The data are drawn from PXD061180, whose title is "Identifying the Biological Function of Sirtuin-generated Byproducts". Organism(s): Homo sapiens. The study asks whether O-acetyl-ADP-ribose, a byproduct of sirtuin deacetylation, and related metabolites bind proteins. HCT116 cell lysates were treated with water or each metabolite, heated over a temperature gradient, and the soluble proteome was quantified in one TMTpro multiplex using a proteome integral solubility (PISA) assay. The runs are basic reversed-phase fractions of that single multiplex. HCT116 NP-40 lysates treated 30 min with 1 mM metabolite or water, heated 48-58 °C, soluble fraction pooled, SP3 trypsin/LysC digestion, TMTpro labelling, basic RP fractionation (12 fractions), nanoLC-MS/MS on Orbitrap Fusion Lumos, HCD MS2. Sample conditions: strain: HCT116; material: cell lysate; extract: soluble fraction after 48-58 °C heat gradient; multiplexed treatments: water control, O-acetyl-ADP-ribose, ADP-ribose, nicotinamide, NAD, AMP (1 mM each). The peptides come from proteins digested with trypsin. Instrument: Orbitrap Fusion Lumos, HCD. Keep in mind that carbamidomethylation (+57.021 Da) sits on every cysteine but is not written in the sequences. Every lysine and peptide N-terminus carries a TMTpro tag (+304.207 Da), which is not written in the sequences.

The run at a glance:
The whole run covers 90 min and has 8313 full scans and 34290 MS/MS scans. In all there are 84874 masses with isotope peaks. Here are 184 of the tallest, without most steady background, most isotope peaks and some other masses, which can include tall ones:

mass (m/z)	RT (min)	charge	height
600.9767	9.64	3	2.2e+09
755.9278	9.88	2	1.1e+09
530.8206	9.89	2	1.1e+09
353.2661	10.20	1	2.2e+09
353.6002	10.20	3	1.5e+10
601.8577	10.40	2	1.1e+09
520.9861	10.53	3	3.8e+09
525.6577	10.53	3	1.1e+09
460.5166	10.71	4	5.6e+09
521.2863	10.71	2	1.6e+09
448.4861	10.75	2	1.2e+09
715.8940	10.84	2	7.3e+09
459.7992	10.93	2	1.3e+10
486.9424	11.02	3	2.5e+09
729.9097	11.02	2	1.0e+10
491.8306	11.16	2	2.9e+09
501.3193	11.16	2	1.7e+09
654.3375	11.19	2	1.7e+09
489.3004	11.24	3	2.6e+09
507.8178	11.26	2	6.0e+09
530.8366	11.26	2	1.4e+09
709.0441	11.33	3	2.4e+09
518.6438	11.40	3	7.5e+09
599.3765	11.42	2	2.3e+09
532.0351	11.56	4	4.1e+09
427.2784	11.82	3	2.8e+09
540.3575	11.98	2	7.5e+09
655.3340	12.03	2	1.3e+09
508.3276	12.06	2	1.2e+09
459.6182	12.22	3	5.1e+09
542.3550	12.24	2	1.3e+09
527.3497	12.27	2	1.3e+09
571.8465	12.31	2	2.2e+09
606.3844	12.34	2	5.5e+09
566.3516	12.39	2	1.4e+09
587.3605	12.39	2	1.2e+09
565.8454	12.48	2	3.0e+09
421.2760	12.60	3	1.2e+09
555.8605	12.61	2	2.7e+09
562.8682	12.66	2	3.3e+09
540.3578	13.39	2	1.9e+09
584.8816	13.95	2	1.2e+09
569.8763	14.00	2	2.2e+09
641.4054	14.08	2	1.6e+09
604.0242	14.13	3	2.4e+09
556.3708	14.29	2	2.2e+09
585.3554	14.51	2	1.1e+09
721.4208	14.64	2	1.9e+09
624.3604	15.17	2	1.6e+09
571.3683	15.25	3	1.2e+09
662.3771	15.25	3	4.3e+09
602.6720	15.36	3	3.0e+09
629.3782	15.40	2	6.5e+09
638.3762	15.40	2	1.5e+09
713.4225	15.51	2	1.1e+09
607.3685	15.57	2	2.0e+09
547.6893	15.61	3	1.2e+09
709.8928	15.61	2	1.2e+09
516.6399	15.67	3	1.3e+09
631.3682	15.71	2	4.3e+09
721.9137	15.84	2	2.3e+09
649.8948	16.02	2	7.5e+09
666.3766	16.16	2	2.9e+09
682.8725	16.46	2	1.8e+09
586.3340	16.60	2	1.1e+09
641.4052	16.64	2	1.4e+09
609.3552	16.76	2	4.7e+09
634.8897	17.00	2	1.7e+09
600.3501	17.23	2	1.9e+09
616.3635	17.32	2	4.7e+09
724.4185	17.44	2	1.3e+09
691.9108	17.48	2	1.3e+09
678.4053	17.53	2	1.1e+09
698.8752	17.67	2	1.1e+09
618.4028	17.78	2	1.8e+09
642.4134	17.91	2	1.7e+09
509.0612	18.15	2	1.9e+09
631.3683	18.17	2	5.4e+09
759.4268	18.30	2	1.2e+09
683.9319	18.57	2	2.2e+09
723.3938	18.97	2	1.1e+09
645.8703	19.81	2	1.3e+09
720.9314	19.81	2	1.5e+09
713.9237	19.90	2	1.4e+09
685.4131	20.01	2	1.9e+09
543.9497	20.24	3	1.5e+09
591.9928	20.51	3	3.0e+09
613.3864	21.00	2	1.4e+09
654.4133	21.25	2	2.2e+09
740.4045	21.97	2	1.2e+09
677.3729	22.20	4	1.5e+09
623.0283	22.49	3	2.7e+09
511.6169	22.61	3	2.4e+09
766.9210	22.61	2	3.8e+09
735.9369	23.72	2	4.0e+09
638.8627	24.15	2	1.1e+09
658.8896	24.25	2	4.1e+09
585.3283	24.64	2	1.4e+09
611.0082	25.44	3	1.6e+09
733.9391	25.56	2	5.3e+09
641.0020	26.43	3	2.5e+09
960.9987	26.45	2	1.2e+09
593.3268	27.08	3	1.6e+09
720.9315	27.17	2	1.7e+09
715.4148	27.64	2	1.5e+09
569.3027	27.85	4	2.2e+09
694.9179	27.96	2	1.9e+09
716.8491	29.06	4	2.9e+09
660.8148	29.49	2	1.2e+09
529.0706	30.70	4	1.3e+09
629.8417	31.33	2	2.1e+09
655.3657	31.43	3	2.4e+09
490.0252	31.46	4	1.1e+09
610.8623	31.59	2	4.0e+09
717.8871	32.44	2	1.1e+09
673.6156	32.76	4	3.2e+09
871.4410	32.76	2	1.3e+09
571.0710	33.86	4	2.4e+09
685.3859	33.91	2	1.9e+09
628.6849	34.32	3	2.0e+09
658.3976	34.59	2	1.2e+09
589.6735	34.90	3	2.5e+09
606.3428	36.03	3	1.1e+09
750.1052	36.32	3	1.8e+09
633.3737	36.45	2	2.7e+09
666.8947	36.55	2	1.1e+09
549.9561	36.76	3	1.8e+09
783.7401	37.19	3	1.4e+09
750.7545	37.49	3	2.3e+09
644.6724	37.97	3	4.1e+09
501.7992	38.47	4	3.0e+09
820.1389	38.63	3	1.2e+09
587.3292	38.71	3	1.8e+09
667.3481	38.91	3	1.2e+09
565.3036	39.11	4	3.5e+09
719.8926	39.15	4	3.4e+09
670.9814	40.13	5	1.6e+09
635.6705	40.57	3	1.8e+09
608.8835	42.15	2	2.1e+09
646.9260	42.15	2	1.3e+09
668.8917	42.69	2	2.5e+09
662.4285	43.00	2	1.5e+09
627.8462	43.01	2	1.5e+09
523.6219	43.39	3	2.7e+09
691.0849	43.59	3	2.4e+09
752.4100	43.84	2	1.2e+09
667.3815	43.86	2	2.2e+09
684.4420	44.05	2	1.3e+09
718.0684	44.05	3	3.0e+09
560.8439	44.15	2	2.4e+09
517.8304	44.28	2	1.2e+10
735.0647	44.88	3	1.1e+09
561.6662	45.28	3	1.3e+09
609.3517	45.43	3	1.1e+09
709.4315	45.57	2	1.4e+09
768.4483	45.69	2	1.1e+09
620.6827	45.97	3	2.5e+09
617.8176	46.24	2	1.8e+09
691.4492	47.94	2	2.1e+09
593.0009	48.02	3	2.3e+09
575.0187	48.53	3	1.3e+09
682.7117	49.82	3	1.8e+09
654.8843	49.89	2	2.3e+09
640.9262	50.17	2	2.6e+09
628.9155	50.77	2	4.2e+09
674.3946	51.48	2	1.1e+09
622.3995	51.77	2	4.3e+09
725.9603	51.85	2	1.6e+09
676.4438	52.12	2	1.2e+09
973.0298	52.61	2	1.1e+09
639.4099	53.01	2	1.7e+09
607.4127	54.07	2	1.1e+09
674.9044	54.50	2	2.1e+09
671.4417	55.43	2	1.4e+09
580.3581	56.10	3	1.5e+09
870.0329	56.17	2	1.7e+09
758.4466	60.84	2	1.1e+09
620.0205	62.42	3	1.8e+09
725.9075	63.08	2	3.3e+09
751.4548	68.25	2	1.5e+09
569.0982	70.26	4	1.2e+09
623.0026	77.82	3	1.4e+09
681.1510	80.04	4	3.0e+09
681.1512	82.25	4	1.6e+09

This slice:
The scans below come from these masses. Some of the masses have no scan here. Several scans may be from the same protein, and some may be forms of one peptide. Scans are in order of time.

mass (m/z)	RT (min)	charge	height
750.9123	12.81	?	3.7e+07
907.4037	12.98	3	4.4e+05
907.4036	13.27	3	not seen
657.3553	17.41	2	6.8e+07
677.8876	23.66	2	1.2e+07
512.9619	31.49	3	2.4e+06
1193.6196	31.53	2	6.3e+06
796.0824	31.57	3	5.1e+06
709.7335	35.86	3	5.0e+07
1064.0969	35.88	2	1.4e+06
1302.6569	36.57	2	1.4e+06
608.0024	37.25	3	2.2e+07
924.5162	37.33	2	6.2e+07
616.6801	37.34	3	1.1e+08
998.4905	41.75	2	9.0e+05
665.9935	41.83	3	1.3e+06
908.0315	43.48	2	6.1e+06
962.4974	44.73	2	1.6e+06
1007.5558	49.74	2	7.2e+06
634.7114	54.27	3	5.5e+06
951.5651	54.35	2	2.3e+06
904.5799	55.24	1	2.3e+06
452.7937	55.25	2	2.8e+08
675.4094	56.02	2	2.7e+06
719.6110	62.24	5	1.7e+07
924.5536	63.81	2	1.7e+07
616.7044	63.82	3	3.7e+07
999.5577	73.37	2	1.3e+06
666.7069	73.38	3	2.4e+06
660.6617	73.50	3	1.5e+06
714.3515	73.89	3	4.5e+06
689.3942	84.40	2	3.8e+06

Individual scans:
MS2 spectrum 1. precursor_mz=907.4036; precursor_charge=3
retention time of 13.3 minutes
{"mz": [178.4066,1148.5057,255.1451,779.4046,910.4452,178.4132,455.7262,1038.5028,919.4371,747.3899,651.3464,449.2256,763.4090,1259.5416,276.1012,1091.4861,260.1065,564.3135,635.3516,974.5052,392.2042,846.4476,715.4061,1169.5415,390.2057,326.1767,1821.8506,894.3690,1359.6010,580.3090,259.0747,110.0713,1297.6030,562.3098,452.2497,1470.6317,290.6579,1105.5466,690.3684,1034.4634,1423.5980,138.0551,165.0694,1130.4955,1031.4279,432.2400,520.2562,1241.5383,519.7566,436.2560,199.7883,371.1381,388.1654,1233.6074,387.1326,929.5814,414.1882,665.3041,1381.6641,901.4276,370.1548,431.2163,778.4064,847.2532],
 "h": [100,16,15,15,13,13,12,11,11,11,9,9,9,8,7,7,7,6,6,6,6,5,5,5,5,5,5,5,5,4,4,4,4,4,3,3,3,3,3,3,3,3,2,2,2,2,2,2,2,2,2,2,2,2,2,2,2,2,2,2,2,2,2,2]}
Ion assignments: y2 = 255.1451 | y3 = 392.2042 | y4 = 449.2256 | y5 = 562.3098 | y7 = 690.3684 | y8 = 747.3899 | y10 = 919.4371 | y11 = 1034.4634 | y12 = 1091.4861 | y13 = 1148.5057 | y15 = 1423.5980 | b1 = 452.2497 | b2 = 580.3090 | b3 = 651.3464 | b4 = 779.4046 | b5 = 910.4452 | b6 = 1038.5028 | b7 = 1169.5415 | b8 = 1297.6030 | y4-H2O = 431.2163 | y10-H2O = 901.4276 | y13-H2O = 1130.4955 | y14-NH3 = 1259.5416 | y15-CH4SO = 1359.6010 | b4-CH4SO = 715.4061 | b5-CH4SO = 846.4476 | b6-CH4SO = 974.5052 | b7-CH4SO = 1105.5466 | b8-CH4SO = 1233.6074 | internal QMQ = 388.1654 | imm H = 110.0713
Assignment: M[Oxidation]QAQMQMQM[Oxidation]QGGDGDGGALGHHV (0.98)

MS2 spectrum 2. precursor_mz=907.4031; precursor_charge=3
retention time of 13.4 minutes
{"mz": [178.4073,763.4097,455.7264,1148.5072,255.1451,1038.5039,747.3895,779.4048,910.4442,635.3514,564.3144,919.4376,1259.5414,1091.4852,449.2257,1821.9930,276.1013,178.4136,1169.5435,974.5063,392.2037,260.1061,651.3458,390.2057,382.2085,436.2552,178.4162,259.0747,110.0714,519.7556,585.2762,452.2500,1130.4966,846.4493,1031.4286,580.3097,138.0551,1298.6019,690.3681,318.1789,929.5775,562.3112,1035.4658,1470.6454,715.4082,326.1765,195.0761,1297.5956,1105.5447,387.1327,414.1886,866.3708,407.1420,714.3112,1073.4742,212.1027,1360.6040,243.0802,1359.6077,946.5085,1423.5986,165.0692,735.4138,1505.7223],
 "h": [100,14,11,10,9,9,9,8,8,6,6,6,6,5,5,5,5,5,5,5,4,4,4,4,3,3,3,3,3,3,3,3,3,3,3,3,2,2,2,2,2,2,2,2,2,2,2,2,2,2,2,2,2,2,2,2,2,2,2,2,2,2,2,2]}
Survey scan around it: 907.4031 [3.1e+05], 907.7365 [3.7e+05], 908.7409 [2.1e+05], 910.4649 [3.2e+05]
Same precursor as scan 1 and at about the same time. A modification may sit on another residue here, which would move the fragments between the two sites. The peaks in common include that scan's y4, y5, y7, y8, y10, y12, y13 and y15.
Ion assignments: y2 = 255.1451 | y3 = 392.2037 | y4 = 449.2257 | y5 = 562.3112 | y7 = 690.3681 | y8 = 747.3895 | y10 = 919.4376 | y12 = 1091.4852 | y13 = 1148.5072 | y15 = 1423.5986 | b1 = 436.2552 | b2 = 564.3144 | b3 = 635.3514 | b4 = 763.4097 | b5 = 910.4442 | b6 = 1038.5039 | b7 = 1169.5435 | b8 = 1297.5956 | y12-H2O = 1073.4742 | y13-H2O = 1130.4966 | y14-NH3 = 1259.5414 | y15-CH4SO = 1359.6077 | b5-CH4SO = 846.4493 | b6-CH4SO = 974.5063 | b7-CH4SO = 1105.5447 | a4 = 735.4138 | parent++ = 1360.6040 | internal M[Oxidation]QM = 407.1420 | imm H = 110.0714 | b8 iso1 = 1298.6019
Assignment: MQAQM[Oxidation]QMQM[Oxidation]QGGDGDGGALGHHV (0.85) or M[Oxidation]QAQMQMQM[Oxidation]QGGDGDGGALGHHV (0.10)
These differ only in where the modification sits.

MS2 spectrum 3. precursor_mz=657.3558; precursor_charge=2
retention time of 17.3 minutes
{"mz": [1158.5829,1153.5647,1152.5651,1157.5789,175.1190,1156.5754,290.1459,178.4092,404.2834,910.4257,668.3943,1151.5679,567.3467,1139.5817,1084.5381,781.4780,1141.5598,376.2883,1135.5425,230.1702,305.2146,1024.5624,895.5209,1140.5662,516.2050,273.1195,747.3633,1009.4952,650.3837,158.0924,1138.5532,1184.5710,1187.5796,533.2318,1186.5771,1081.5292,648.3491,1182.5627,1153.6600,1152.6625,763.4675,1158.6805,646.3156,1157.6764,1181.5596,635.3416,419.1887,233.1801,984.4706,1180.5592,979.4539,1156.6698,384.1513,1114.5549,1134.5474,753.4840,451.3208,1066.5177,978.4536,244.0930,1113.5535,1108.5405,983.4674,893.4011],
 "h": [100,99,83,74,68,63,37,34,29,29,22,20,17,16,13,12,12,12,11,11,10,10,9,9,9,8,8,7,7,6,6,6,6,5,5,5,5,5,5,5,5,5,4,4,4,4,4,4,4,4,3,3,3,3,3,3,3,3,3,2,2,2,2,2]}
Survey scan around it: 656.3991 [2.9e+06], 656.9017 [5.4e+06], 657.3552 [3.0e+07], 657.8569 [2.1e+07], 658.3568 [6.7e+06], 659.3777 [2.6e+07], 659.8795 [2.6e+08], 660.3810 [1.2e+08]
Ion assignments: y1 = 175.1190 | y2 = 290.1459 | y3 = 419.1887 | y4 = 533.2318 | y5 = 646.3156 | y6 = 747.3633 | y7 = 910.4257 | b1 = 404.2834 | b2 = 567.3467 | b3 = 668.3943 | b4 = 781.4780 | b5 = 895.5209 | b6 = 1024.5624 | b7 = 1139.5817 | y1-NH3 = 158.0924 | y2-NH3 = 273.1195 | y4-NH3 = 516.2050 | y7-NH3 = 893.4011 | b3-H2O = 650.3837 | b4-H2O = 763.4675 | a1 = 376.2883 | a4 = 753.4840 | parent-H2O++ = 648.3491 | whole tag = 305.2146
Assignment: VYTLNEDR (0.99)

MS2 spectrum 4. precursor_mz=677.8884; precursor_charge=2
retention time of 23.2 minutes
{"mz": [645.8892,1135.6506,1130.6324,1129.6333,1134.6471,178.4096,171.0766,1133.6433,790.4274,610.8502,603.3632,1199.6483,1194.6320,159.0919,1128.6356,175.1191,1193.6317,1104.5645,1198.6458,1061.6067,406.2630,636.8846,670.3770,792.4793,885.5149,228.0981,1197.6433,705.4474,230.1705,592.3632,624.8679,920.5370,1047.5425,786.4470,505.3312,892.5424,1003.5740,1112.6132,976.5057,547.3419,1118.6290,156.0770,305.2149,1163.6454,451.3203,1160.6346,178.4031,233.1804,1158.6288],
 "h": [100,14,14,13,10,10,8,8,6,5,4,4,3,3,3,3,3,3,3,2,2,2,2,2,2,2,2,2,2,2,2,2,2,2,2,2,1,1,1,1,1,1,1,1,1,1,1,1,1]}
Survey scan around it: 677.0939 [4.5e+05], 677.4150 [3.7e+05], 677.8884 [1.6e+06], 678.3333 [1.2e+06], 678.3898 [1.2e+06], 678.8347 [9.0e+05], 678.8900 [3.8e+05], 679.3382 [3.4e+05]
Ion assignments: y1 = 175.1191 | b1 = 406.2630 | b2 = 505.3312 | b3 = 592.3632 | b4 = 705.4474 | b5 = 792.4793 | b6 = 920.5370 | y7-CH4SO = 786.4470 | y8-CH4SO = 885.5149 | b7-CH4SO = 1003.5740 | a6 = 892.5424 | parent-CH4SO++ = 645.8892 | whole tag = 305.2149
Assignment: TVSLSQM[Oxidation]LR (0.90)

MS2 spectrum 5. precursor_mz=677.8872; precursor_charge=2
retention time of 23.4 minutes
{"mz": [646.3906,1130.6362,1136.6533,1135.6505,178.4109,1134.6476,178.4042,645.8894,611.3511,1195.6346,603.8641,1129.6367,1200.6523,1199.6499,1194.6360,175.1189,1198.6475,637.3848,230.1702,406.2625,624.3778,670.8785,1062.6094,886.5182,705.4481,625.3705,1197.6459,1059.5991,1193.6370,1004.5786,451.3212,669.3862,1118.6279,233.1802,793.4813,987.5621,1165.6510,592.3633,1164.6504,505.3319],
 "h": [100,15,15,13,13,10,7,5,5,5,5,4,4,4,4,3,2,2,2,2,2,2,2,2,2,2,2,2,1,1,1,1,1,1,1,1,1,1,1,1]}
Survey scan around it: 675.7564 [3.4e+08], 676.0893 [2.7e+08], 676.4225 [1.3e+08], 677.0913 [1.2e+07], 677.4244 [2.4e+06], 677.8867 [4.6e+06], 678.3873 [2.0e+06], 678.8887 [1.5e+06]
The same precursor as scan 4 and at about the same time. Shared peaks include that scan's b1, b2, b3, b4 and y1.
Ion assignments: y1 = 175.1189 | b1 = 406.2625 | b2 = 505.3319 | b3 = 592.3633 | b4 = 705.4481 | parent-CH4SO++ = 645.8894
Assignment: TVSLSQM[Oxidation]LR (0.90)

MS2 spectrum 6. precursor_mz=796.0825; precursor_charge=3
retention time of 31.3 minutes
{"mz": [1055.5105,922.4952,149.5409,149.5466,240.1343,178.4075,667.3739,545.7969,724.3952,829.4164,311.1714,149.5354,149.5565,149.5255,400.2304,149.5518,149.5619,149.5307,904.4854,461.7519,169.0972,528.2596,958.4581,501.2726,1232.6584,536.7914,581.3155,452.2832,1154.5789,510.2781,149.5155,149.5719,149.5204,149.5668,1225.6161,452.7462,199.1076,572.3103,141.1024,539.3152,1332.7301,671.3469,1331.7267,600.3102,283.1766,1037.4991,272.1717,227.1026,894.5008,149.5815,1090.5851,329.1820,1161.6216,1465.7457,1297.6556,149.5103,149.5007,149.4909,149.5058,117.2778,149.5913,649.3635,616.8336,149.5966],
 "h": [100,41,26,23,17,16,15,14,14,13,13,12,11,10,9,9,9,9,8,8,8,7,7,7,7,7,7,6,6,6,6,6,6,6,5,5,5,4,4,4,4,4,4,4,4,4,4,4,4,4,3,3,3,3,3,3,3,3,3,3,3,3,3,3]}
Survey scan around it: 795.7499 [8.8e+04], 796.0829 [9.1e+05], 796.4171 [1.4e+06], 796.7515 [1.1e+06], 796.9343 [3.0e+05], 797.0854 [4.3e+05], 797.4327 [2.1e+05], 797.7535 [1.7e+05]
Ion assignments: y2 = 272.1717 | y4 = 400.2304 | y6 = 600.3102 | y7 = 671.3469 | y9 = 829.4164 | y10 = 958.4581 | y11 = 1055.5105 | y11++ = 528.2596 | y12 = 1154.5789 | y13 = 1225.6161 | b1 = 452.2832 | b2 = 539.3152 | b3 = 667.3739 | b4 = 724.3952 | b6 = 922.4952 | b8 = 1090.5851 | b9 = 1161.6216 | b10 = 1232.6584 | b11 = 1331.7267 | y11-H2O = 1037.4991 | b3-H2O = 649.3635 | b6-H2O = 904.4854 | a6 = 894.5008 | internal PA-CO = 141.1024 | internal PA = 169.0972 | internal PT = 199.1076 | internal PE = 227.1026 | internal PAA = 240.1343 | internal PAAA = 311.1714 | b11 iso1 = 1332.7301
Assignment: FSQGPTPAAAVPEGTAAEGAPR (0.99)

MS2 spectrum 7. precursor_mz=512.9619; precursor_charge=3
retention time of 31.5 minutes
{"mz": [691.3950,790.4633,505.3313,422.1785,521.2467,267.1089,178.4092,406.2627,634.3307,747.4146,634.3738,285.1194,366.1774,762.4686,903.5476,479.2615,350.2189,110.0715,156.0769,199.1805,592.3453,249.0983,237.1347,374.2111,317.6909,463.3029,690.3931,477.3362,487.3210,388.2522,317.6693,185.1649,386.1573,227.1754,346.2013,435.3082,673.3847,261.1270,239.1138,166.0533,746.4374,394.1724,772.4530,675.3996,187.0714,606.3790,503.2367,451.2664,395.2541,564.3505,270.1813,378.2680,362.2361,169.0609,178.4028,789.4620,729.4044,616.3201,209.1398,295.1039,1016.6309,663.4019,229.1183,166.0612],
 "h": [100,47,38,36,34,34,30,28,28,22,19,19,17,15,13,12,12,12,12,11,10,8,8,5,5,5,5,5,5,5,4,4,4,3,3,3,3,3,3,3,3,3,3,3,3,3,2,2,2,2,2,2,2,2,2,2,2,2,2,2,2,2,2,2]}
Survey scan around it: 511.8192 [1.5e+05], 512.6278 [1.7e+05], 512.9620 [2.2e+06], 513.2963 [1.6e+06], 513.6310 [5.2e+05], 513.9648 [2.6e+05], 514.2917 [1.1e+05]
Ion assignments: y1 = 156.0769 | y2 = 285.1194 | y3 = 422.1785 | y4 = 521.2467 | y4++ = 261.1270 | y5 = 634.3307 | y5++ = 317.6693 | y6 = 747.4146 | y6++ = 374.2111 | b1 = 406.2627 | b2 = 505.3313 | b3 = 634.3738 | b4 = 691.3950 | b5 = 790.4633 | b6 = 903.5476 | b7 = 1016.6309 | y2-H2O = 267.1089 | y4-H2O = 503.2367 | y5-H2O = 616.3201 | y6-H2O = 729.4044 | b2-H2O = 487.3210 | b4-H2O = 673.3847 | b5-H2O = 772.4530 | a1 = 378.2680 | a2 = 477.3362 | a3 = 606.3790 | a4 = 663.4019 | a5 = 762.4686 | internal EG-H2O = 169.0609 | internal EG = 187.0714 | internal LI-CO = 199.1805 | internal VH-CO = 209.1398 | internal LI = 227.1754 | internal VE = 229.1183 | internal VH = 237.1347 | internal GVL = 270.1813 | internal IVH = 350.2189 | internal VHE = 366.1774 | internal LIVH = 463.3029 | internal IVHE = 479.2615 | imm H = 110.0715
Assignment: TVEGVLIVHEH (0.99)

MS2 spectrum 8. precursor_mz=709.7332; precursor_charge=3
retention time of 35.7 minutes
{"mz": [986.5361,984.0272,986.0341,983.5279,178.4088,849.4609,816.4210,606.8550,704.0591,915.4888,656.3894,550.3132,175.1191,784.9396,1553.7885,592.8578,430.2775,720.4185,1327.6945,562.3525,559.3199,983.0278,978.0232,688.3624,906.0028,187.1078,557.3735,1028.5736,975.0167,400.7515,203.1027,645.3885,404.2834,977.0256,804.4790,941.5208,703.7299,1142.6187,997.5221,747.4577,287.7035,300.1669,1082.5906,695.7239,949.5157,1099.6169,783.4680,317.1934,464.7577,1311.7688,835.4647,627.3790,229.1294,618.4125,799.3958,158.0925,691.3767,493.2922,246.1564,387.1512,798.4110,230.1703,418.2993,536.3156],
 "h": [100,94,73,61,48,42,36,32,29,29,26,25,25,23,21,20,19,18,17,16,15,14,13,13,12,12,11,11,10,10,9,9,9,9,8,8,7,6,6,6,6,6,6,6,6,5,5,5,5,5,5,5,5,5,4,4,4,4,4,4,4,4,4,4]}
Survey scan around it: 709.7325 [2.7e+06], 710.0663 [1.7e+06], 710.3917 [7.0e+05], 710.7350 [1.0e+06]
Ion assignments: y1 = 175.1191 | y2 = 246.1564 | y3 = 317.1934 | y4 = 430.2775 | y5 = 559.3199 | y6 = 688.3624 | y7 = 816.4210 | y8 = 915.4888 | y9 = 1028.5736 | y10 = 1142.6187 | y12 = 1327.6945 | y14 = 1553.7885 | b1 = 418.2993 | b2++ = 287.7035 | b4++ = 400.7515 | b6++ = 493.2922 | b7 = 1099.6169 | b7++ = 550.3132 | b8++ = 606.8550 | b9 = 1311.7688 | b9++ = 656.3894 | b10++ = 720.4185 | b11++ = 784.9396 | b12++ = 849.4609 | b13++ = 906.0028 | b14++ = 941.5208 | y1-NH3 = 158.0925 | y2-NH3 = 229.1294 | y3-NH3 = 300.1669 | y7-H2O = 798.4110 | y7-NH3 = 799.3958 | b2-NH3 = 557.3735 | b4-NH3 = 783.4680 | b7-NH3 = 1082.5906 | parent-H2O+++ = 703.7299 | parent-NH3+++ = 704.0591 | internal QEE = 387.1512
Assignment: LRPEGQNLVQEELAAR (0.99)

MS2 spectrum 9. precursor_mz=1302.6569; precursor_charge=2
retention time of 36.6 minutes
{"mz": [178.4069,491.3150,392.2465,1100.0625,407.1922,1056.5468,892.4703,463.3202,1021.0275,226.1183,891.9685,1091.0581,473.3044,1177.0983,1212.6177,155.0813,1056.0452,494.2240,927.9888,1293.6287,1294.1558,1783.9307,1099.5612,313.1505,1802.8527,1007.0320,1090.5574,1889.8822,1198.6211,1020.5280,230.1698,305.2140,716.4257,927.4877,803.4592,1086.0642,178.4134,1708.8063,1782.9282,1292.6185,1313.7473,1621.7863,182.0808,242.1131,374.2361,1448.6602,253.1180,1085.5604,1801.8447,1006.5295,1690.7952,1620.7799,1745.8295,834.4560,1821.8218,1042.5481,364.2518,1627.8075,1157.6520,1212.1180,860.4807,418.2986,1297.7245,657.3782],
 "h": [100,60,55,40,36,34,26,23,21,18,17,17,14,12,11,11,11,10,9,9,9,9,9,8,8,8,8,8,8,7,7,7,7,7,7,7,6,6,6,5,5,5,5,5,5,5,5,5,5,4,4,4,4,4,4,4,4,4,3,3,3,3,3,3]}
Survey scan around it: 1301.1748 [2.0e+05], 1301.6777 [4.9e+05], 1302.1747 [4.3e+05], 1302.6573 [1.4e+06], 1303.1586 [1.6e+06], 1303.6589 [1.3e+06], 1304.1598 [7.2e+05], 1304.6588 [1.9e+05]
Ion assignments: y1 = 182.0808 | y2 = 253.1180 | y4 = 407.1922 | y5 = 494.2240 | y17 = 1801.8447 | b1 = 392.2465 | b2 = 491.3150 | b4 = 716.4257 | b5 = 803.4592 | b6 = 860.4807 | b9 = 1157.6520 | b10 = 1313.7473 | b13++ = 834.4560 | b14 = 1782.9282 | b14++ = 891.9685 | b15++ = 927.4877 | b16++ = 1020.5280 | b17++ = 1056.0452 | b18++ = 1099.5612 | b21++ = 1212.1180 | b2-H2O = 473.3044 | b18-H2O++ = 1090.5574 | b18-NH3++ = 1091.0581 | a1 = 364.2518 | a2 = 463.3202 | internal GP = 155.0813 | internal PQ = 226.1183 | internal SGP = 242.1131 | internal PQS = 313.1505 | whole tag = 305.2140 | b14++ iso1 = 892.4703 | b15++ iso1 = 927.9888 | b14 iso1 = 1783.9307 | y17 iso1 = 1802.8527
Assignment: SVPQSGPTVRPQEDAWASPGAY (0.99)

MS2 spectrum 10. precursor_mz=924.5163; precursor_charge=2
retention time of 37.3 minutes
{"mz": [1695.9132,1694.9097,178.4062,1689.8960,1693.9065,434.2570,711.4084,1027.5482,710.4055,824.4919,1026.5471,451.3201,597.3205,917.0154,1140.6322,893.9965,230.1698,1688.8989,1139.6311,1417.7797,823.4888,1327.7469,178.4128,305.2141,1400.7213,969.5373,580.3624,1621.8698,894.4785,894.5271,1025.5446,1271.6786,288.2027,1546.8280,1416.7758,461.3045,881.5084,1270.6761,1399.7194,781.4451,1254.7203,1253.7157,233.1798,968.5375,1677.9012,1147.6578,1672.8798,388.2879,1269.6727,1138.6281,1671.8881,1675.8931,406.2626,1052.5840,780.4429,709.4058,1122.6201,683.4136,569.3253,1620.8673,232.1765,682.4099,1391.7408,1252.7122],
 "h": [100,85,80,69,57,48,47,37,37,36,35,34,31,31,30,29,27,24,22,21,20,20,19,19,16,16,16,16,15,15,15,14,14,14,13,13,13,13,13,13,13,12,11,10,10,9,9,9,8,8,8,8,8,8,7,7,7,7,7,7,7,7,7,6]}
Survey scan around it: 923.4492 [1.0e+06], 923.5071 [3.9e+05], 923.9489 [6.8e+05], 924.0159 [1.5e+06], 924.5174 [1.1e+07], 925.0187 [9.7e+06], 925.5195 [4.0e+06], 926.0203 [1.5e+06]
Ion assignments: y1 = 451.3201 | y2 = 580.3624 | y3 = 709.4058 | y4 = 780.4429 | y7 = 1025.5446 | y8 = 1138.6281 | b1 = 434.2570 | b2 = 597.3205 | b3 = 710.4055 | b4 = 823.4888 | b8 = 1139.6311 | a1 = 406.2626 | a2 = 569.3253 | a3 = 682.4099 | whole tag = 305.2141 | b8 iso1 = 1140.6322
Assignment: EYLLGSTAEEK (0.99)

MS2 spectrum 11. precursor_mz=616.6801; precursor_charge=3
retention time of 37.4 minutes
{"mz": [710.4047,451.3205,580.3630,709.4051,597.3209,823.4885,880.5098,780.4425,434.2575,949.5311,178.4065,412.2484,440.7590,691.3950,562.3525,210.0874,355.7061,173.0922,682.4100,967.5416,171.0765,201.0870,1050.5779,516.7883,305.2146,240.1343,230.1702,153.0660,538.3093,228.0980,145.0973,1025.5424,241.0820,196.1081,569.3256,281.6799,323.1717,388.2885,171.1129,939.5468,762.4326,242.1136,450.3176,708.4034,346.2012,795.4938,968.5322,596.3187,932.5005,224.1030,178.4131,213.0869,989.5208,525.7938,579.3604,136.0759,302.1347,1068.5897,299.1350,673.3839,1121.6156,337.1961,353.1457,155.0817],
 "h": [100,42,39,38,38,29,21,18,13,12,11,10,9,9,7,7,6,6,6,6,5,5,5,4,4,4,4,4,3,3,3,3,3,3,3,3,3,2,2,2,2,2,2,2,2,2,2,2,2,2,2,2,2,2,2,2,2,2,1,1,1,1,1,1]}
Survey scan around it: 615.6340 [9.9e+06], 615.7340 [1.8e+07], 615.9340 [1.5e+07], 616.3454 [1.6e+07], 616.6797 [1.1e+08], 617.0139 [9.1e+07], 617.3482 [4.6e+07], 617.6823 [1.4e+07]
Same neutral mass as scan 10, in a different charge state and at about the same time. Recurring here: scan 10's b2, b3, b4, y1, y2, y3, y4 and y7.
Ion assignments: y1 = 451.3205 | y2 = 580.3630 | y3 = 709.4051 | y4 = 780.4425 | y7 = 1025.5424 | b1 = 434.2575 | b2 = 597.3209 | b3 = 710.4047 | b4 = 823.4885 | b5 = 880.5098 | b6 = 967.5416 | b7 = 1068.5897 | y2-H2O = 562.3525 | y2-H2O++ = 281.6799 | y3-H2O = 691.3950 | y3-H2O++ = 346.2012 | y4-H2O = 762.4326 | b6-H2O = 949.5311 | b7-H2O = 1050.5779 | b8-H2O = 1121.6156 | a2 = 569.3256 | a3 = 682.4100 | a4 = 795.4938 | a6 = 939.5468 | internal TA-CO = 145.0973 | internal TA-H2O = 155.0817 | internal LG = 171.1129 | internal TA = 173.0922 | internal AE = 201.0870 | internal TAE = 302.1347 | imm Y = 136.0759 | whole tag = 305.2146
Assignment: EYLLGSTAEEK (0.99)

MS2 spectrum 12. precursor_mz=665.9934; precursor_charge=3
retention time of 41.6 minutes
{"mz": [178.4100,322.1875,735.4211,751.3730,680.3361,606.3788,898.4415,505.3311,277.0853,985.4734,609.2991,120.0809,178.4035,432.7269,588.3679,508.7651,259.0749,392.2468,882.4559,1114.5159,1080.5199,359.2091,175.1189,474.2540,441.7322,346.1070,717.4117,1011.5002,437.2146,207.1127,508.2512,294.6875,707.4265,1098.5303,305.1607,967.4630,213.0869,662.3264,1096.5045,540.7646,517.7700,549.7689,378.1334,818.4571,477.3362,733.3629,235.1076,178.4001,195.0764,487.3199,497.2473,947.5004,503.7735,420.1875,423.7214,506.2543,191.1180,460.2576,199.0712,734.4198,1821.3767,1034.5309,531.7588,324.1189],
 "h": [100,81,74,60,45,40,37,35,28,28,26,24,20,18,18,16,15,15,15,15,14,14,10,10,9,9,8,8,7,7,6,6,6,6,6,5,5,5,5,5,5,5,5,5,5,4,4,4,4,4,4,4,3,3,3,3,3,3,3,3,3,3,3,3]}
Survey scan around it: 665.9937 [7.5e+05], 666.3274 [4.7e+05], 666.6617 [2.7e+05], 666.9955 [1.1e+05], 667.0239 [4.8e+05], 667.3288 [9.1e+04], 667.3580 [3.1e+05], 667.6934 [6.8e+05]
Ion assignments: y1 = 175.1189 | y2 = 322.1875 | y3 = 437.2146 | y4 = 508.2512 | y5 = 609.2991 | y6 = 680.3361 | y7 = 751.3730 | y8 = 898.4415 | y9 = 985.4734 | y10 = 1114.5159 | b1 = 392.2468 | b2 = 505.3311 | b3 = 606.3788 | b4 = 735.4211 | b5 = 882.4559 | b6 = 1011.5002 | b7 = 1098.5303 | y2-NH3 = 305.1607 | y3-NH3 = 420.1875 | y6-H2O = 662.3264 | y7-H2O = 733.3629 | y9-H2O = 967.4630 | y10-H2O = 1096.5045 | b2-H2O = 487.3199 | b3-H2O = 588.3679 | b4-H2O = 717.4117 | b5-CH4SO = 818.4571 | b6-CH4SO = 947.5004 | b7-CH4SO = 1034.5309 | b7-H2O = 1080.5199 | a2 = 477.3362 | a4 = 707.4265 | internal SF-CO = 207.1127 | internal SF = 235.1076 | internal EM[Oxidation]-H2O = 259.0749 | internal EM[Oxidation] = 277.0853 | internal TEM[Oxidation] = 378.1334 | imm F = 120.0809
Assignment: SITEM[Oxidation]ESFAATADFR (0.99)

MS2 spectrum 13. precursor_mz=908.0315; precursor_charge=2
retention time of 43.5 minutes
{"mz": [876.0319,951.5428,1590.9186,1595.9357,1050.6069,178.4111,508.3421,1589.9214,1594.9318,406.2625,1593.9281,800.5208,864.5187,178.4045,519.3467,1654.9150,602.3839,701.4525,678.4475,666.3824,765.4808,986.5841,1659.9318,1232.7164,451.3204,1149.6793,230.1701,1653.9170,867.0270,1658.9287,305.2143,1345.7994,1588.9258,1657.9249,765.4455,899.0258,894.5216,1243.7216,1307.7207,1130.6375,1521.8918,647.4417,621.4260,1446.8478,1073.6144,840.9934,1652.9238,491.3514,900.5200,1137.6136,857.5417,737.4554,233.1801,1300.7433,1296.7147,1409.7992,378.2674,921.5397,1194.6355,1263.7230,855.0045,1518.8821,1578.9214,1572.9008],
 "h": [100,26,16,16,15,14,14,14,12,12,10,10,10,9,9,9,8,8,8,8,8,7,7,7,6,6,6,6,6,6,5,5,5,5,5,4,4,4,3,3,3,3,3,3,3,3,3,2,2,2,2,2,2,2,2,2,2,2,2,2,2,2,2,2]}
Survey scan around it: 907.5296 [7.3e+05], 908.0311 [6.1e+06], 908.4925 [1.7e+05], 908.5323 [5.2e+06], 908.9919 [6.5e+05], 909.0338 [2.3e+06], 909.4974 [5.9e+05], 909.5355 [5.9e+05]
Ion assignments: y1 = 451.3204 | y2 = 508.3421 | y3 = 621.4260 | y4 = 678.4475 | y5 = 765.4808 | y6 = 894.5216 | y7 = 951.5428 | y8 = 1050.6069 | y9 = 1149.6793 | y10 = 1296.7147 | y11 = 1409.7992 | b1 = 406.2625 | b2 = 519.3467 | b3 = 666.3824 | b4 = 765.4455 | b5 = 864.5187 | b6 = 921.5397 | b8 = 1137.6136 | b9 = 1194.6355 | b10 = 1307.7207 | y10-CH4SO = 1232.7164 | y11-CH4SO = 1345.7994 | b3-CH4SO = 602.3839 | b4-CH4SO = 701.4525 | b5-CH4SO = 800.5208 | b6-CH4SO = 857.5417 | b7-CH4SO = 986.5841 | b8-CH4SO = 1073.6144 | b9-CH4SO = 1130.6375 | b10-CH4SO = 1243.7216 | b11-CH4SO = 1300.7433 | a1 = 378.2674 | a2 = 491.3514 | a4 = 737.4554 | parent-CH4SO++ = 876.0319 | parent-H2O++ = 899.0258 | whole tag = 305.2143
Assignment: TLM[Oxidation]VVGESGLGK (0.99)

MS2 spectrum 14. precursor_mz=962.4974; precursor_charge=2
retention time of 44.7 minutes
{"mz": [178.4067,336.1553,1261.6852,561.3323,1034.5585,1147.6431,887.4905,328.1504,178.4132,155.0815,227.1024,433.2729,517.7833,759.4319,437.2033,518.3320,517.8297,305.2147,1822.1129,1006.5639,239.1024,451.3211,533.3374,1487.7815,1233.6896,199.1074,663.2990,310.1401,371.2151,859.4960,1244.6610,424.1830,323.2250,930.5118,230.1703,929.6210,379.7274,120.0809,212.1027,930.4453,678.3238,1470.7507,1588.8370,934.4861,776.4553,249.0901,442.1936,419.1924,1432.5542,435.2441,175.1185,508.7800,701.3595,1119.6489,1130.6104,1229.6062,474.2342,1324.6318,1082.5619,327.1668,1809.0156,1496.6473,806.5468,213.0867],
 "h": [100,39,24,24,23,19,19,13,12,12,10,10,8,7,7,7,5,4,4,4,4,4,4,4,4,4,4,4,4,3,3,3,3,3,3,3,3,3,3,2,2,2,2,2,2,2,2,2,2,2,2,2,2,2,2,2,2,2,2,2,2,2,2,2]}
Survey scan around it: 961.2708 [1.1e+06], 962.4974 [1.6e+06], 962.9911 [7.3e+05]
Ion assignments: y2 = 239.1024 | y3 = 336.1553 | y4 = 437.2033 | y6 = 663.2990 | b1 = 433.2729 | b2 = 561.3323 | b4 = 759.4319 | b5 = 887.4905 | b6 = 1034.5585 | b7 = 1147.6431 | b8 = 1261.6852 | b10 = 1487.7815 | b11 = 1588.8370 | y4-H2O = 419.1924 | b7-NH3 = 1130.6104 | b8-NH3 = 1244.6610 | b10-NH3 = 1470.7507 | a2 = 533.3374 | a5 = 859.4960 | a6 = 1006.5639 | a7 = 1119.6489 | a8 = 1233.6896 | internal PG = 155.0815 | internal PT = 199.1074 | internal NP = 212.1027 | internal PE = 227.1024 | internal PET-H2O = 310.1401 | internal QPT = 327.1668 | internal PET = 328.1504 | internal NPET = 442.1936 | internal PTQF = 474.2342 | internal PTQFIN = 701.3595 | imm F = 120.0809 | whole tag = 305.2147
Assignment: QQPTQFINPETPGY (0.99)

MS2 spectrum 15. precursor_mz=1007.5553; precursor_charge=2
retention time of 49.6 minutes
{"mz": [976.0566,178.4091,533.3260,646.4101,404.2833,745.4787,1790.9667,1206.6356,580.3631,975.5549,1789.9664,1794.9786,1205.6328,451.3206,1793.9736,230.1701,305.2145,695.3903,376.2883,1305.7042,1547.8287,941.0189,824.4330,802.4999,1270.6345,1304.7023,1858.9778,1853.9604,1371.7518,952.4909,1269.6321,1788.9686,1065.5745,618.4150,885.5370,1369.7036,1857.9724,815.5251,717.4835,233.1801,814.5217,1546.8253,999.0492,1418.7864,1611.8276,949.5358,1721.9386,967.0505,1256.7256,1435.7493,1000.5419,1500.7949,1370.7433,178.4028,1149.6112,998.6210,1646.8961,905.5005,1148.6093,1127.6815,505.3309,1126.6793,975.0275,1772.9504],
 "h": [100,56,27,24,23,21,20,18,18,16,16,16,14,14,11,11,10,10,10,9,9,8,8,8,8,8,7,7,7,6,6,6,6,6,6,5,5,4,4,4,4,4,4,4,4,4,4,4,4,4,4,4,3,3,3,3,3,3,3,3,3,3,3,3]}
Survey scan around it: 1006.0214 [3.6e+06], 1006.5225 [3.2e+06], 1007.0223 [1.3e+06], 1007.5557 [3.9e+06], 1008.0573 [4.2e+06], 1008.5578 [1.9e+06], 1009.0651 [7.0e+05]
Ion assignments: y1 = 451.3206 | y2 = 580.3631 | y3 = 695.3903 | y4 = 824.4330 | y5 = 952.4909 | y6 = 1065.5745 | y8 = 1269.6321 | b1 = 404.2833 | b2 = 533.3260 | b3 = 646.4101 | b4 = 745.4787 | b5 = 802.4999 | b6 = 949.5358 | y7-CH4SO = 1148.6093 | y8-CH4SO = 1205.6328 | y9-CH4SO = 1304.7023 | y11-CH4SO = 1546.8253 | b6-CH4SO = 885.5370 | b7-CH4SO = 998.6210 | b8-CH4SO = 1126.6793 | b10-CH4SO = 1370.7433 | a1 = 376.2883 | a2 = 505.3309 | a3 = 618.4150 | a4 = 717.4835 | parent-CH4SO++ = 975.5549 | parent-NH3++ = 999.0492 | whole tag = 305.2145 | b8-CH4SO iso1 = 1127.6815 | y7-CH4SO iso1 = 1149.6112 | y8-CH4SO iso1 = 1206.6356 | y8 iso1 = 1270.6345 | y9-CH4SO iso1 = 1305.7042
Assignment: VEIVGM[Oxidation]LQEDEK (0.99)

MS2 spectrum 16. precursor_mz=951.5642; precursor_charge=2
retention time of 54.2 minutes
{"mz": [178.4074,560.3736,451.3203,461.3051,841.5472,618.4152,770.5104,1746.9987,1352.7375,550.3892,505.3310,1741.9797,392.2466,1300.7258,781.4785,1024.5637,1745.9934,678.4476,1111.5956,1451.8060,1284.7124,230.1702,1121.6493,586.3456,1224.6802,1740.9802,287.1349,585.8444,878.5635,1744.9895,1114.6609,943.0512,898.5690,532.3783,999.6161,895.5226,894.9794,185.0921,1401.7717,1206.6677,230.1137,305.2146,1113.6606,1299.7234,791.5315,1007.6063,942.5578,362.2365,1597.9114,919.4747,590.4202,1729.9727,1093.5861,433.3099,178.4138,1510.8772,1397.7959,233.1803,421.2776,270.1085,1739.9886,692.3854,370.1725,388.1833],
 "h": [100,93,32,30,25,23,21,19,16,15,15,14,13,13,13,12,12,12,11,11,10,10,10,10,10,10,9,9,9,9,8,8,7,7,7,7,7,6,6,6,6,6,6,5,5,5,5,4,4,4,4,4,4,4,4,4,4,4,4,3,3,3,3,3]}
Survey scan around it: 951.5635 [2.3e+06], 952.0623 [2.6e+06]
Ion assignments: y1 = 451.3203 | y2 = 550.3892 | y3 = 678.4476 | y4 = 791.5315 | y5 = 878.5635 | y6 = 1007.6063 | y7 = 1121.6493 | y8 = 1284.7124 | y9 = 1397.7959 | y10 = 1510.8772 | b1 = 392.2466 | b2 = 505.3310 | b3 = 618.4152 | b4 = 781.4785 | b5 = 895.5226 | b6 = 1024.5637 | b7 = 1111.5956 | b8 = 1224.6802 | b9 = 1352.7375 | b10 = 1451.8060 | y1-H2O = 433.3099 | y2-H2O = 532.3783 | b7-H2O = 1093.5861 | b8-H2O = 1206.6677 | a3 = 590.4202 | parent-H2O++ = 942.5578 | parent-NH3++ = 943.0512 | whole tag = 305.2146
Assignment: SLLYNESLQVK (0.99)

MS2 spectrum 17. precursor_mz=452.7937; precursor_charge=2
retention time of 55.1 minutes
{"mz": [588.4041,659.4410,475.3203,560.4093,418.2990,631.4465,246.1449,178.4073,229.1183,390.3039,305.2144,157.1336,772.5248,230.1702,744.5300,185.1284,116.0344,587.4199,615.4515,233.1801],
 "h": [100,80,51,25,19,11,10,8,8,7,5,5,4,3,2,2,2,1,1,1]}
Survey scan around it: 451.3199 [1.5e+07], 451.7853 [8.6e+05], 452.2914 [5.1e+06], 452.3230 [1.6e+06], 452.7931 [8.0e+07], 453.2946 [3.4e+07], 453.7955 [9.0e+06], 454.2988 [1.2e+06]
Ion assignments: y3 = 246.1449 | b2 = 475.3203 | b3 = 588.4041 | b4 = 659.4410 | b5 = 772.5248 | a3 = 560.4093 | a4 = 631.4465 | a5 = 744.5300 | internal LA-CO = 157.1336 | internal LA = 185.1284 | whole tag = 305.2144
Assignment: AVLALGG (0.95)

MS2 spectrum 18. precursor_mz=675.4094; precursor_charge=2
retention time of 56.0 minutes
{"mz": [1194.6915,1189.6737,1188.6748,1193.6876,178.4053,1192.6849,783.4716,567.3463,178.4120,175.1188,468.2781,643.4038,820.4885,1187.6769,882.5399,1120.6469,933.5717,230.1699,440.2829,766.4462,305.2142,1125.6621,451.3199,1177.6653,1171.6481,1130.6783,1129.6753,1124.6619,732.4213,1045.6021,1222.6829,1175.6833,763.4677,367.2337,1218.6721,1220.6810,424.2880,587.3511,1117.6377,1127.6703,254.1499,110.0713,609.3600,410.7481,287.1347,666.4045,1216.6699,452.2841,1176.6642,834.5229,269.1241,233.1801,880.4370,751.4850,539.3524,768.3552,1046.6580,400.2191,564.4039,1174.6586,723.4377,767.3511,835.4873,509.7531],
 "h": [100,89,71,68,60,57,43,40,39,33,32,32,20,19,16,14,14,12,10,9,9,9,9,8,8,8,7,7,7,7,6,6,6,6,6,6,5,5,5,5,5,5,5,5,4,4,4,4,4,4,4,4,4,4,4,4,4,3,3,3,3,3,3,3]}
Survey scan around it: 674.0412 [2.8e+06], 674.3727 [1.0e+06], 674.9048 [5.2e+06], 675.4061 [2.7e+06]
Ion assignments: y1 = 175.1188 | y5 = 587.3511 | y7 = 783.4716 | y8 = 882.5399 | b1 = 468.2781 | b2 = 567.3463 | b4 = 763.4677 | b5 = 820.4885 | b6 = 933.5717 | b7 = 1046.6580 | y2-NH3 = 287.1347 | y3-NH3 = 400.2191 | y7-NH3 = 766.4462 | a1 = 440.2829 | a2 = 539.3524 | parent-H2O++ = 666.4045 | internal PVG = 254.1499 | internal PVGL = 367.2337 | internal PVGLLE = 609.3600 | whole tag = 305.2142
Assignment: YVPVGLLER (0.99)

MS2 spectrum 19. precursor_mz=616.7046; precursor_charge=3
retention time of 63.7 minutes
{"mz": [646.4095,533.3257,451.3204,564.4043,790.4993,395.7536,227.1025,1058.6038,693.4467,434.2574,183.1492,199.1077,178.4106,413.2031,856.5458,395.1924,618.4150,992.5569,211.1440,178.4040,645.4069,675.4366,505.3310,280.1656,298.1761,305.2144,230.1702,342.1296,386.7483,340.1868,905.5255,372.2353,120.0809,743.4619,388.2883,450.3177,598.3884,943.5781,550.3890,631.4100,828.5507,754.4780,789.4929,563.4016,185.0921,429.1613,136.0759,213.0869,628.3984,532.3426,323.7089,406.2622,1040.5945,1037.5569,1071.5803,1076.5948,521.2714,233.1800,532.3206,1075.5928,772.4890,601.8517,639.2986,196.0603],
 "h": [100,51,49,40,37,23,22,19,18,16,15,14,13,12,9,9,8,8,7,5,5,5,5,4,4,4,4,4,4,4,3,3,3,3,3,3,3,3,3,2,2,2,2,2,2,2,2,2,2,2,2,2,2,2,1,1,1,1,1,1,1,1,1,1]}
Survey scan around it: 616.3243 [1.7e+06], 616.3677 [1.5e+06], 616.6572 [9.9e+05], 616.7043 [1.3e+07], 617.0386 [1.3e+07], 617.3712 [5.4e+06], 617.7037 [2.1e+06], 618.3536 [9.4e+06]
Ion assignments: y1 = 451.3204 | y2 = 564.4043 | y3 = 693.4467 | y4 = 790.4993 | y4++ = 395.7536 | y5 = 905.5255 | y6 = 992.5569 | y8++ = 601.8517 | b1 = 434.2574 | b2 = 533.3257 | b3 = 646.4095 | b4 = 743.4619 | b5 = 856.5458 | b6 = 943.5781 | b7 = 1058.6038 | y3-H2O = 675.4366 | y4-H2O = 772.4890 | y4-H2O++ = 386.7483 | b3-H2O = 628.3984 | b7-H2O = 1040.5945 | a1 = 406.2622 | a2 = 505.3310 | a3 = 618.4150 | a5 = 828.5507 | internal IP-CO = 183.1492 | internal DP-CO = 185.0921 | internal PE-CO = 199.1077 | internal IP = 211.1440 | internal DP = 213.0869 | internal PE = 227.1025 | internal PIS-H2O = 280.1656 | internal PIS = 298.1761 | internal PEL = 340.1868 | internal DPE = 342.1296 | internal PISD = 413.2031 | internal SDPE = 429.1613 | internal PISDPE = 639.2986 | whole tag = 305.2144
Assignment: EVIPISDPELK (0.99)

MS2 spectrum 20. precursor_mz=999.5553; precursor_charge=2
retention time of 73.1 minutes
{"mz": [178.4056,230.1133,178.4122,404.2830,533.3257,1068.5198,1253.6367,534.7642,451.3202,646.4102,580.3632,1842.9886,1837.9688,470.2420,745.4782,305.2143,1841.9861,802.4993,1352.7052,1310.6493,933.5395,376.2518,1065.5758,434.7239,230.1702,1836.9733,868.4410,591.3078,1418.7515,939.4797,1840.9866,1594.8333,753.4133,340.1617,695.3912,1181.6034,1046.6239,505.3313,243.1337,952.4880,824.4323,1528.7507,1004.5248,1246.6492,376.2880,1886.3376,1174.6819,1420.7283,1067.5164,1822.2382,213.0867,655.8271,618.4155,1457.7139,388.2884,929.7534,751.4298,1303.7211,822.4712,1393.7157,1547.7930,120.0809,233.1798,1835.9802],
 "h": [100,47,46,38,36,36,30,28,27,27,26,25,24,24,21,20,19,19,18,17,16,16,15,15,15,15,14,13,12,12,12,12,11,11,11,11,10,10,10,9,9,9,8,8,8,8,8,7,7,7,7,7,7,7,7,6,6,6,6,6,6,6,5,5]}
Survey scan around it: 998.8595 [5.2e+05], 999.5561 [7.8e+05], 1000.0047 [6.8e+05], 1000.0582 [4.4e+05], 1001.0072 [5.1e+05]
Against scan 15, the neutral mass is about 16.00 Da lighter. Shared peaks include scan 15's b4, b5, y1, y2, y3, y4, y5 and y6. Moved by the same mass: that scan's b6 to 933.5395, y8 to 1253.6367.
Ion assignments: y1 = 451.3202 | y2 = 580.3632 | y3 = 695.3912 | y4 = 824.4323 | y5 = 952.4880 | y6 = 1065.5758 | y8 = 1253.6367 | y9 = 1352.7052 | y11 = 1594.8333 | b1 = 404.2830 | b2 = 533.3257 | b3 = 646.4102 | b4 = 745.4782 | b5 = 802.4993 | b6 = 933.5395 | b7 = 1046.6239 | b8 = 1174.6819 | b9 = 1303.7211 | b10 = 1418.7515 | b11 = 1547.7930 | a1 = 376.2880 | a2 = 505.3313 | a3 = 618.4155 | whole tag = 305.2143
Assignment: VEIVGMLQEDEK (0.99)

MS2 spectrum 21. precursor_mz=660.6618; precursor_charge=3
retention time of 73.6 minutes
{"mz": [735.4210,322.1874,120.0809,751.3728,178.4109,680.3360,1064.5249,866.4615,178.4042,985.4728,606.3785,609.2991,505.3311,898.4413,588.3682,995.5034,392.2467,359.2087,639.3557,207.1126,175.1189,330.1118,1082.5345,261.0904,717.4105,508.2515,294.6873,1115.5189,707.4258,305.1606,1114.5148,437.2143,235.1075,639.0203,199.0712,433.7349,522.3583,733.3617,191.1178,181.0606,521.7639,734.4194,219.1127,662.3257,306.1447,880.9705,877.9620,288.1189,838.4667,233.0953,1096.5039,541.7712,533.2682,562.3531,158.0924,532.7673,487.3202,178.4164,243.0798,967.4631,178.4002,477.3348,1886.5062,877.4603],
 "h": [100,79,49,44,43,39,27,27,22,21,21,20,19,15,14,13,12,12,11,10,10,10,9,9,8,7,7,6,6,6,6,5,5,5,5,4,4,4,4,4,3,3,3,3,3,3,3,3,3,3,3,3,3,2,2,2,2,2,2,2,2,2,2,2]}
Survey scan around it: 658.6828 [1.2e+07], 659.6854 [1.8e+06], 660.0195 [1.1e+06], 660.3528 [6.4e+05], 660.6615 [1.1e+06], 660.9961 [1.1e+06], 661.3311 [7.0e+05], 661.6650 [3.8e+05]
Relative to scan 12, the neutral mass is about 15.99 Da lighter. The peaks in common include scan 12's y3, y4, y5, y6, y7, y8, y9 and y10. Moved by the same mass: that scan's b5 to 866.4615, b6 to 995.5034, b7 to 1082.5345.
Ion assignments: y1 = 175.1189 | y2 = 322.1874 | y3 = 437.2143 | y3++ = 219.1127 | y4 = 508.2515 | y5 = 609.2991 | y6 = 680.3360 | y7 = 751.3728 | y8 = 898.4413 | y9 = 985.4728 | y10 = 1114.5148 | b1 = 392.2467 | b2 = 505.3311 | b3 = 606.3785 | b4 = 735.4210 | b5 = 866.4615 | b6 = 995.5034 | b7 = 1082.5345 | y1-NH3 = 158.0924 | y2-NH3 = 305.1606 | y6-H2O = 662.3257 | y7-H2O = 733.3617 | y9-H2O = 967.4631 | y10-H2O = 1096.5039 | b2-H2O = 487.3202 | b3-H2O = 588.3682 | b4-H2O = 717.4105 | b7-H2O = 1064.5249 | a2 = 477.3348 | a4 = 707.4258 | a5 = 838.4667 | internal SF-CO = 207.1126 | internal EM-CO = 233.0953 | internal SF = 235.1075 | internal EM-H2O = 243.0798 | internal EM = 261.0904 | internal TAD = 288.1189 | internal SFA = 306.1447 | imm F = 120.0809 | y10 iso1 = 1115.5189
Assignment: SITEMESFAATADFR (0.99)

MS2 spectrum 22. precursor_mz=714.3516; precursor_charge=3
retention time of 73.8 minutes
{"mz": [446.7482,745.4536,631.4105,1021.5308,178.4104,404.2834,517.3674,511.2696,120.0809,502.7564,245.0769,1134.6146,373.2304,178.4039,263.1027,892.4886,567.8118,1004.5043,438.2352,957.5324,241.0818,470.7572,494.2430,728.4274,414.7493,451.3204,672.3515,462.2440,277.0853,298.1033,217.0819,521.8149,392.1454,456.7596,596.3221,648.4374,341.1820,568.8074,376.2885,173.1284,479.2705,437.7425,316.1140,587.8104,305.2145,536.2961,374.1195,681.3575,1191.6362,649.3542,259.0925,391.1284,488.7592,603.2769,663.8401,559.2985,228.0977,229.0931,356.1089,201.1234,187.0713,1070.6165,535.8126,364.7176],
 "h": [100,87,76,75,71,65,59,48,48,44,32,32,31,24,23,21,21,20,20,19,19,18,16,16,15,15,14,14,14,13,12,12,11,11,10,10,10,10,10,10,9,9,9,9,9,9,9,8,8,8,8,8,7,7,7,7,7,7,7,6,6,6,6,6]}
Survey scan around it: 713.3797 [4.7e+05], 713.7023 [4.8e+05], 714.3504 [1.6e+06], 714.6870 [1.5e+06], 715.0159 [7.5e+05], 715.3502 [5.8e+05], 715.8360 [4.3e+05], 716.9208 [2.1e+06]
Ion assignments: none
Assignment: none found

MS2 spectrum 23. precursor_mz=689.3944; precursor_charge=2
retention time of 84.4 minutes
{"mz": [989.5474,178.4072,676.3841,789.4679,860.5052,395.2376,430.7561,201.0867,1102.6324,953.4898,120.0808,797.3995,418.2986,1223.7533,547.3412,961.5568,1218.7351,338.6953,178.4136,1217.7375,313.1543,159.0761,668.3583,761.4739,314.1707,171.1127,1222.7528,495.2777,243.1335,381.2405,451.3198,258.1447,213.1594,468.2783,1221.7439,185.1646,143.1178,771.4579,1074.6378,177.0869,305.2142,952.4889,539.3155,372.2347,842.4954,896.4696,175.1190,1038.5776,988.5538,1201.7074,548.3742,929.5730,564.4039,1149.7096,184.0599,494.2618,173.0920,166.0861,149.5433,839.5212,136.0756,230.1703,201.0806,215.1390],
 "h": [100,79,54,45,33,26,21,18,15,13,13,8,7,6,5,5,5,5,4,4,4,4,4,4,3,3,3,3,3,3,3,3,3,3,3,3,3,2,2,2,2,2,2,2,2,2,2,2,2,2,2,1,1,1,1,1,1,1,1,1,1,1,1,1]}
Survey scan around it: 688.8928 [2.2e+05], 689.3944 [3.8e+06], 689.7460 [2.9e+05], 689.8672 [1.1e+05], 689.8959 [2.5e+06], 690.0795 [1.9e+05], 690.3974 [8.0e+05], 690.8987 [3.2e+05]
Ion assignments: y2 = 177.0869 | b1 = 418.2986 | b2 = 547.3412 | b3 = 676.3841 | b4 = 789.4679 | b5 = 860.5052 | b6 = 989.5474 | b7 = 1102.6324 | b8 = 1201.7074 | y2-H2O = 159.0761 | y3-H2O = 258.1447 | b4-H2O = 771.4579 | b5-H2O = 842.4954 | a4 = 761.4739 | a6 = 961.5568 | a7 = 1074.6378 | internal VA-CO = 143.1178 | internal VA = 171.1127 | internal AE-CO = 173.0920 | internal LV-CO = 185.1646 | internal AE = 201.0867 | internal LV = 213.1594 | internal EI-CO = 215.1390 | internal EI = 243.1335 | internal EIA = 314.1707 | whole tag = 305.2142
Assignment: LEEIAELVAS (0.99)

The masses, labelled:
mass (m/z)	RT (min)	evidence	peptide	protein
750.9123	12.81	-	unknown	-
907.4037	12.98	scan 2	MQAQM[Oxidation]QMQM[Oxidation]QGGDGDGGALGHHV (site uncertain)	SEPTIN2
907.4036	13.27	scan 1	M[Oxidation]QAQMQMQM[Oxidation]QGGDGDGGALGHHV	SEPTIN2
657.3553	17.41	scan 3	VYTLNEDR	PPP4R3A (or a close relative)
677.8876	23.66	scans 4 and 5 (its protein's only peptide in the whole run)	TVSLSQM[Oxidation]LR	FAM114A1 (rests on one peptide)
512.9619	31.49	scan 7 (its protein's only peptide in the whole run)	TVEGVLIVHEH	NUDT21 (rests on one peptide)
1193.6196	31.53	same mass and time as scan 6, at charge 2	FSQGPTPAAAVPEGTAAEGAPR	DUS3L
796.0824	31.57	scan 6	FSQGPTPAAAVPEGTAAEGAPR	DUS3L
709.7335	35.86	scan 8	LRPEGQNLVQEELAAR	DUS3L
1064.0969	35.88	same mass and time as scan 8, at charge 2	LRPEGQNLVQEELAAR	DUS3L
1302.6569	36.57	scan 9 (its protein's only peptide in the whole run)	SVPQSGPTVRPQEDAWASPGAY	BAG4 (rests on one peptide)
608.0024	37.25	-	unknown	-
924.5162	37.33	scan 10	EYLLGSTAEEK	EEF1E1
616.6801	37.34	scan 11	EYLLGSTAEEK	EEF1E1
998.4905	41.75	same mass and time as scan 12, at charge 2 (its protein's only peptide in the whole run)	SITEM[Oxidation]ESFAATADFR	RALA (rests on one peptide)
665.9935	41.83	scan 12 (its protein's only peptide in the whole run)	SITEM[Oxidation]ESFAATADFR	RALA (rests on one peptide)
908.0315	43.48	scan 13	TLM[Oxidation]VVGESGLGK	SEPTIN2 (or a close relative)
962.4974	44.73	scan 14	QQPTQFINPETPGY	SEPTIN2
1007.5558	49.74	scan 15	VEIVGM[Oxidation]LQEDEK	PPP4R3A
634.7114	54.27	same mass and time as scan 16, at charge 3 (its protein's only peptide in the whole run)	SLLYNESLQVK	RNF40 (rests on one peptide)
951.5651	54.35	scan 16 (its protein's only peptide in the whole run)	SLLYNESLQVK	RNF40 (rests on one peptide)
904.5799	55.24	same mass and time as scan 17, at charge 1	AVLALGG	MDC1
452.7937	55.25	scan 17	AVLALGG	MDC1
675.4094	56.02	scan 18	YVPVGLLER	DUS3L
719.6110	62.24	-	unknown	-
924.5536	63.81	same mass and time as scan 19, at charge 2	EVIPISDPELK	PPP4R3A
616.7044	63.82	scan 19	EVIPISDPELK	PPP4R3A
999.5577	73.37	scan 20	VEIVGMLQEDEK	PPP4R3A
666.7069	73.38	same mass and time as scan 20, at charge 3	VEIVGMLQEDEK	PPP4R3A
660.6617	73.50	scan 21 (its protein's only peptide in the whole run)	SITEMESFAATADFR	RALA (rests on one peptide)
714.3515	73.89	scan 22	unknown	-
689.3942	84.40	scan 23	LEEIAELVAS	PPP4R3A

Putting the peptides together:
- Scans 1, 2, 13 and 14: 3 peptides of Septin-2 (SEPTIN2, Q15019). These scans cover residues 4-17, 39-50 and 339-361 of its 361 residues. 1 of the peptides could also come from a close relative.
- Scans 3, 15, 19, 20 and 23: 4 peptides of Serine/threonine-protein phosphatase 4 regulatory subunit 3A (PPP4R3A, Q6IN85). These scans cover residues 10-17, 140-149, 248-258 and 298-309 of its 833 residues. 1 of the peptides could also come from a close relative.
- Scans 6, 8 and 18: 3 peptides of tRNA-dihydrouridine(47) synthase [NAD(P)(+)]-like (DUS3L, Q96G46). These scans cover residues 184-199, 235-256 and 585-593 of its 650 residues.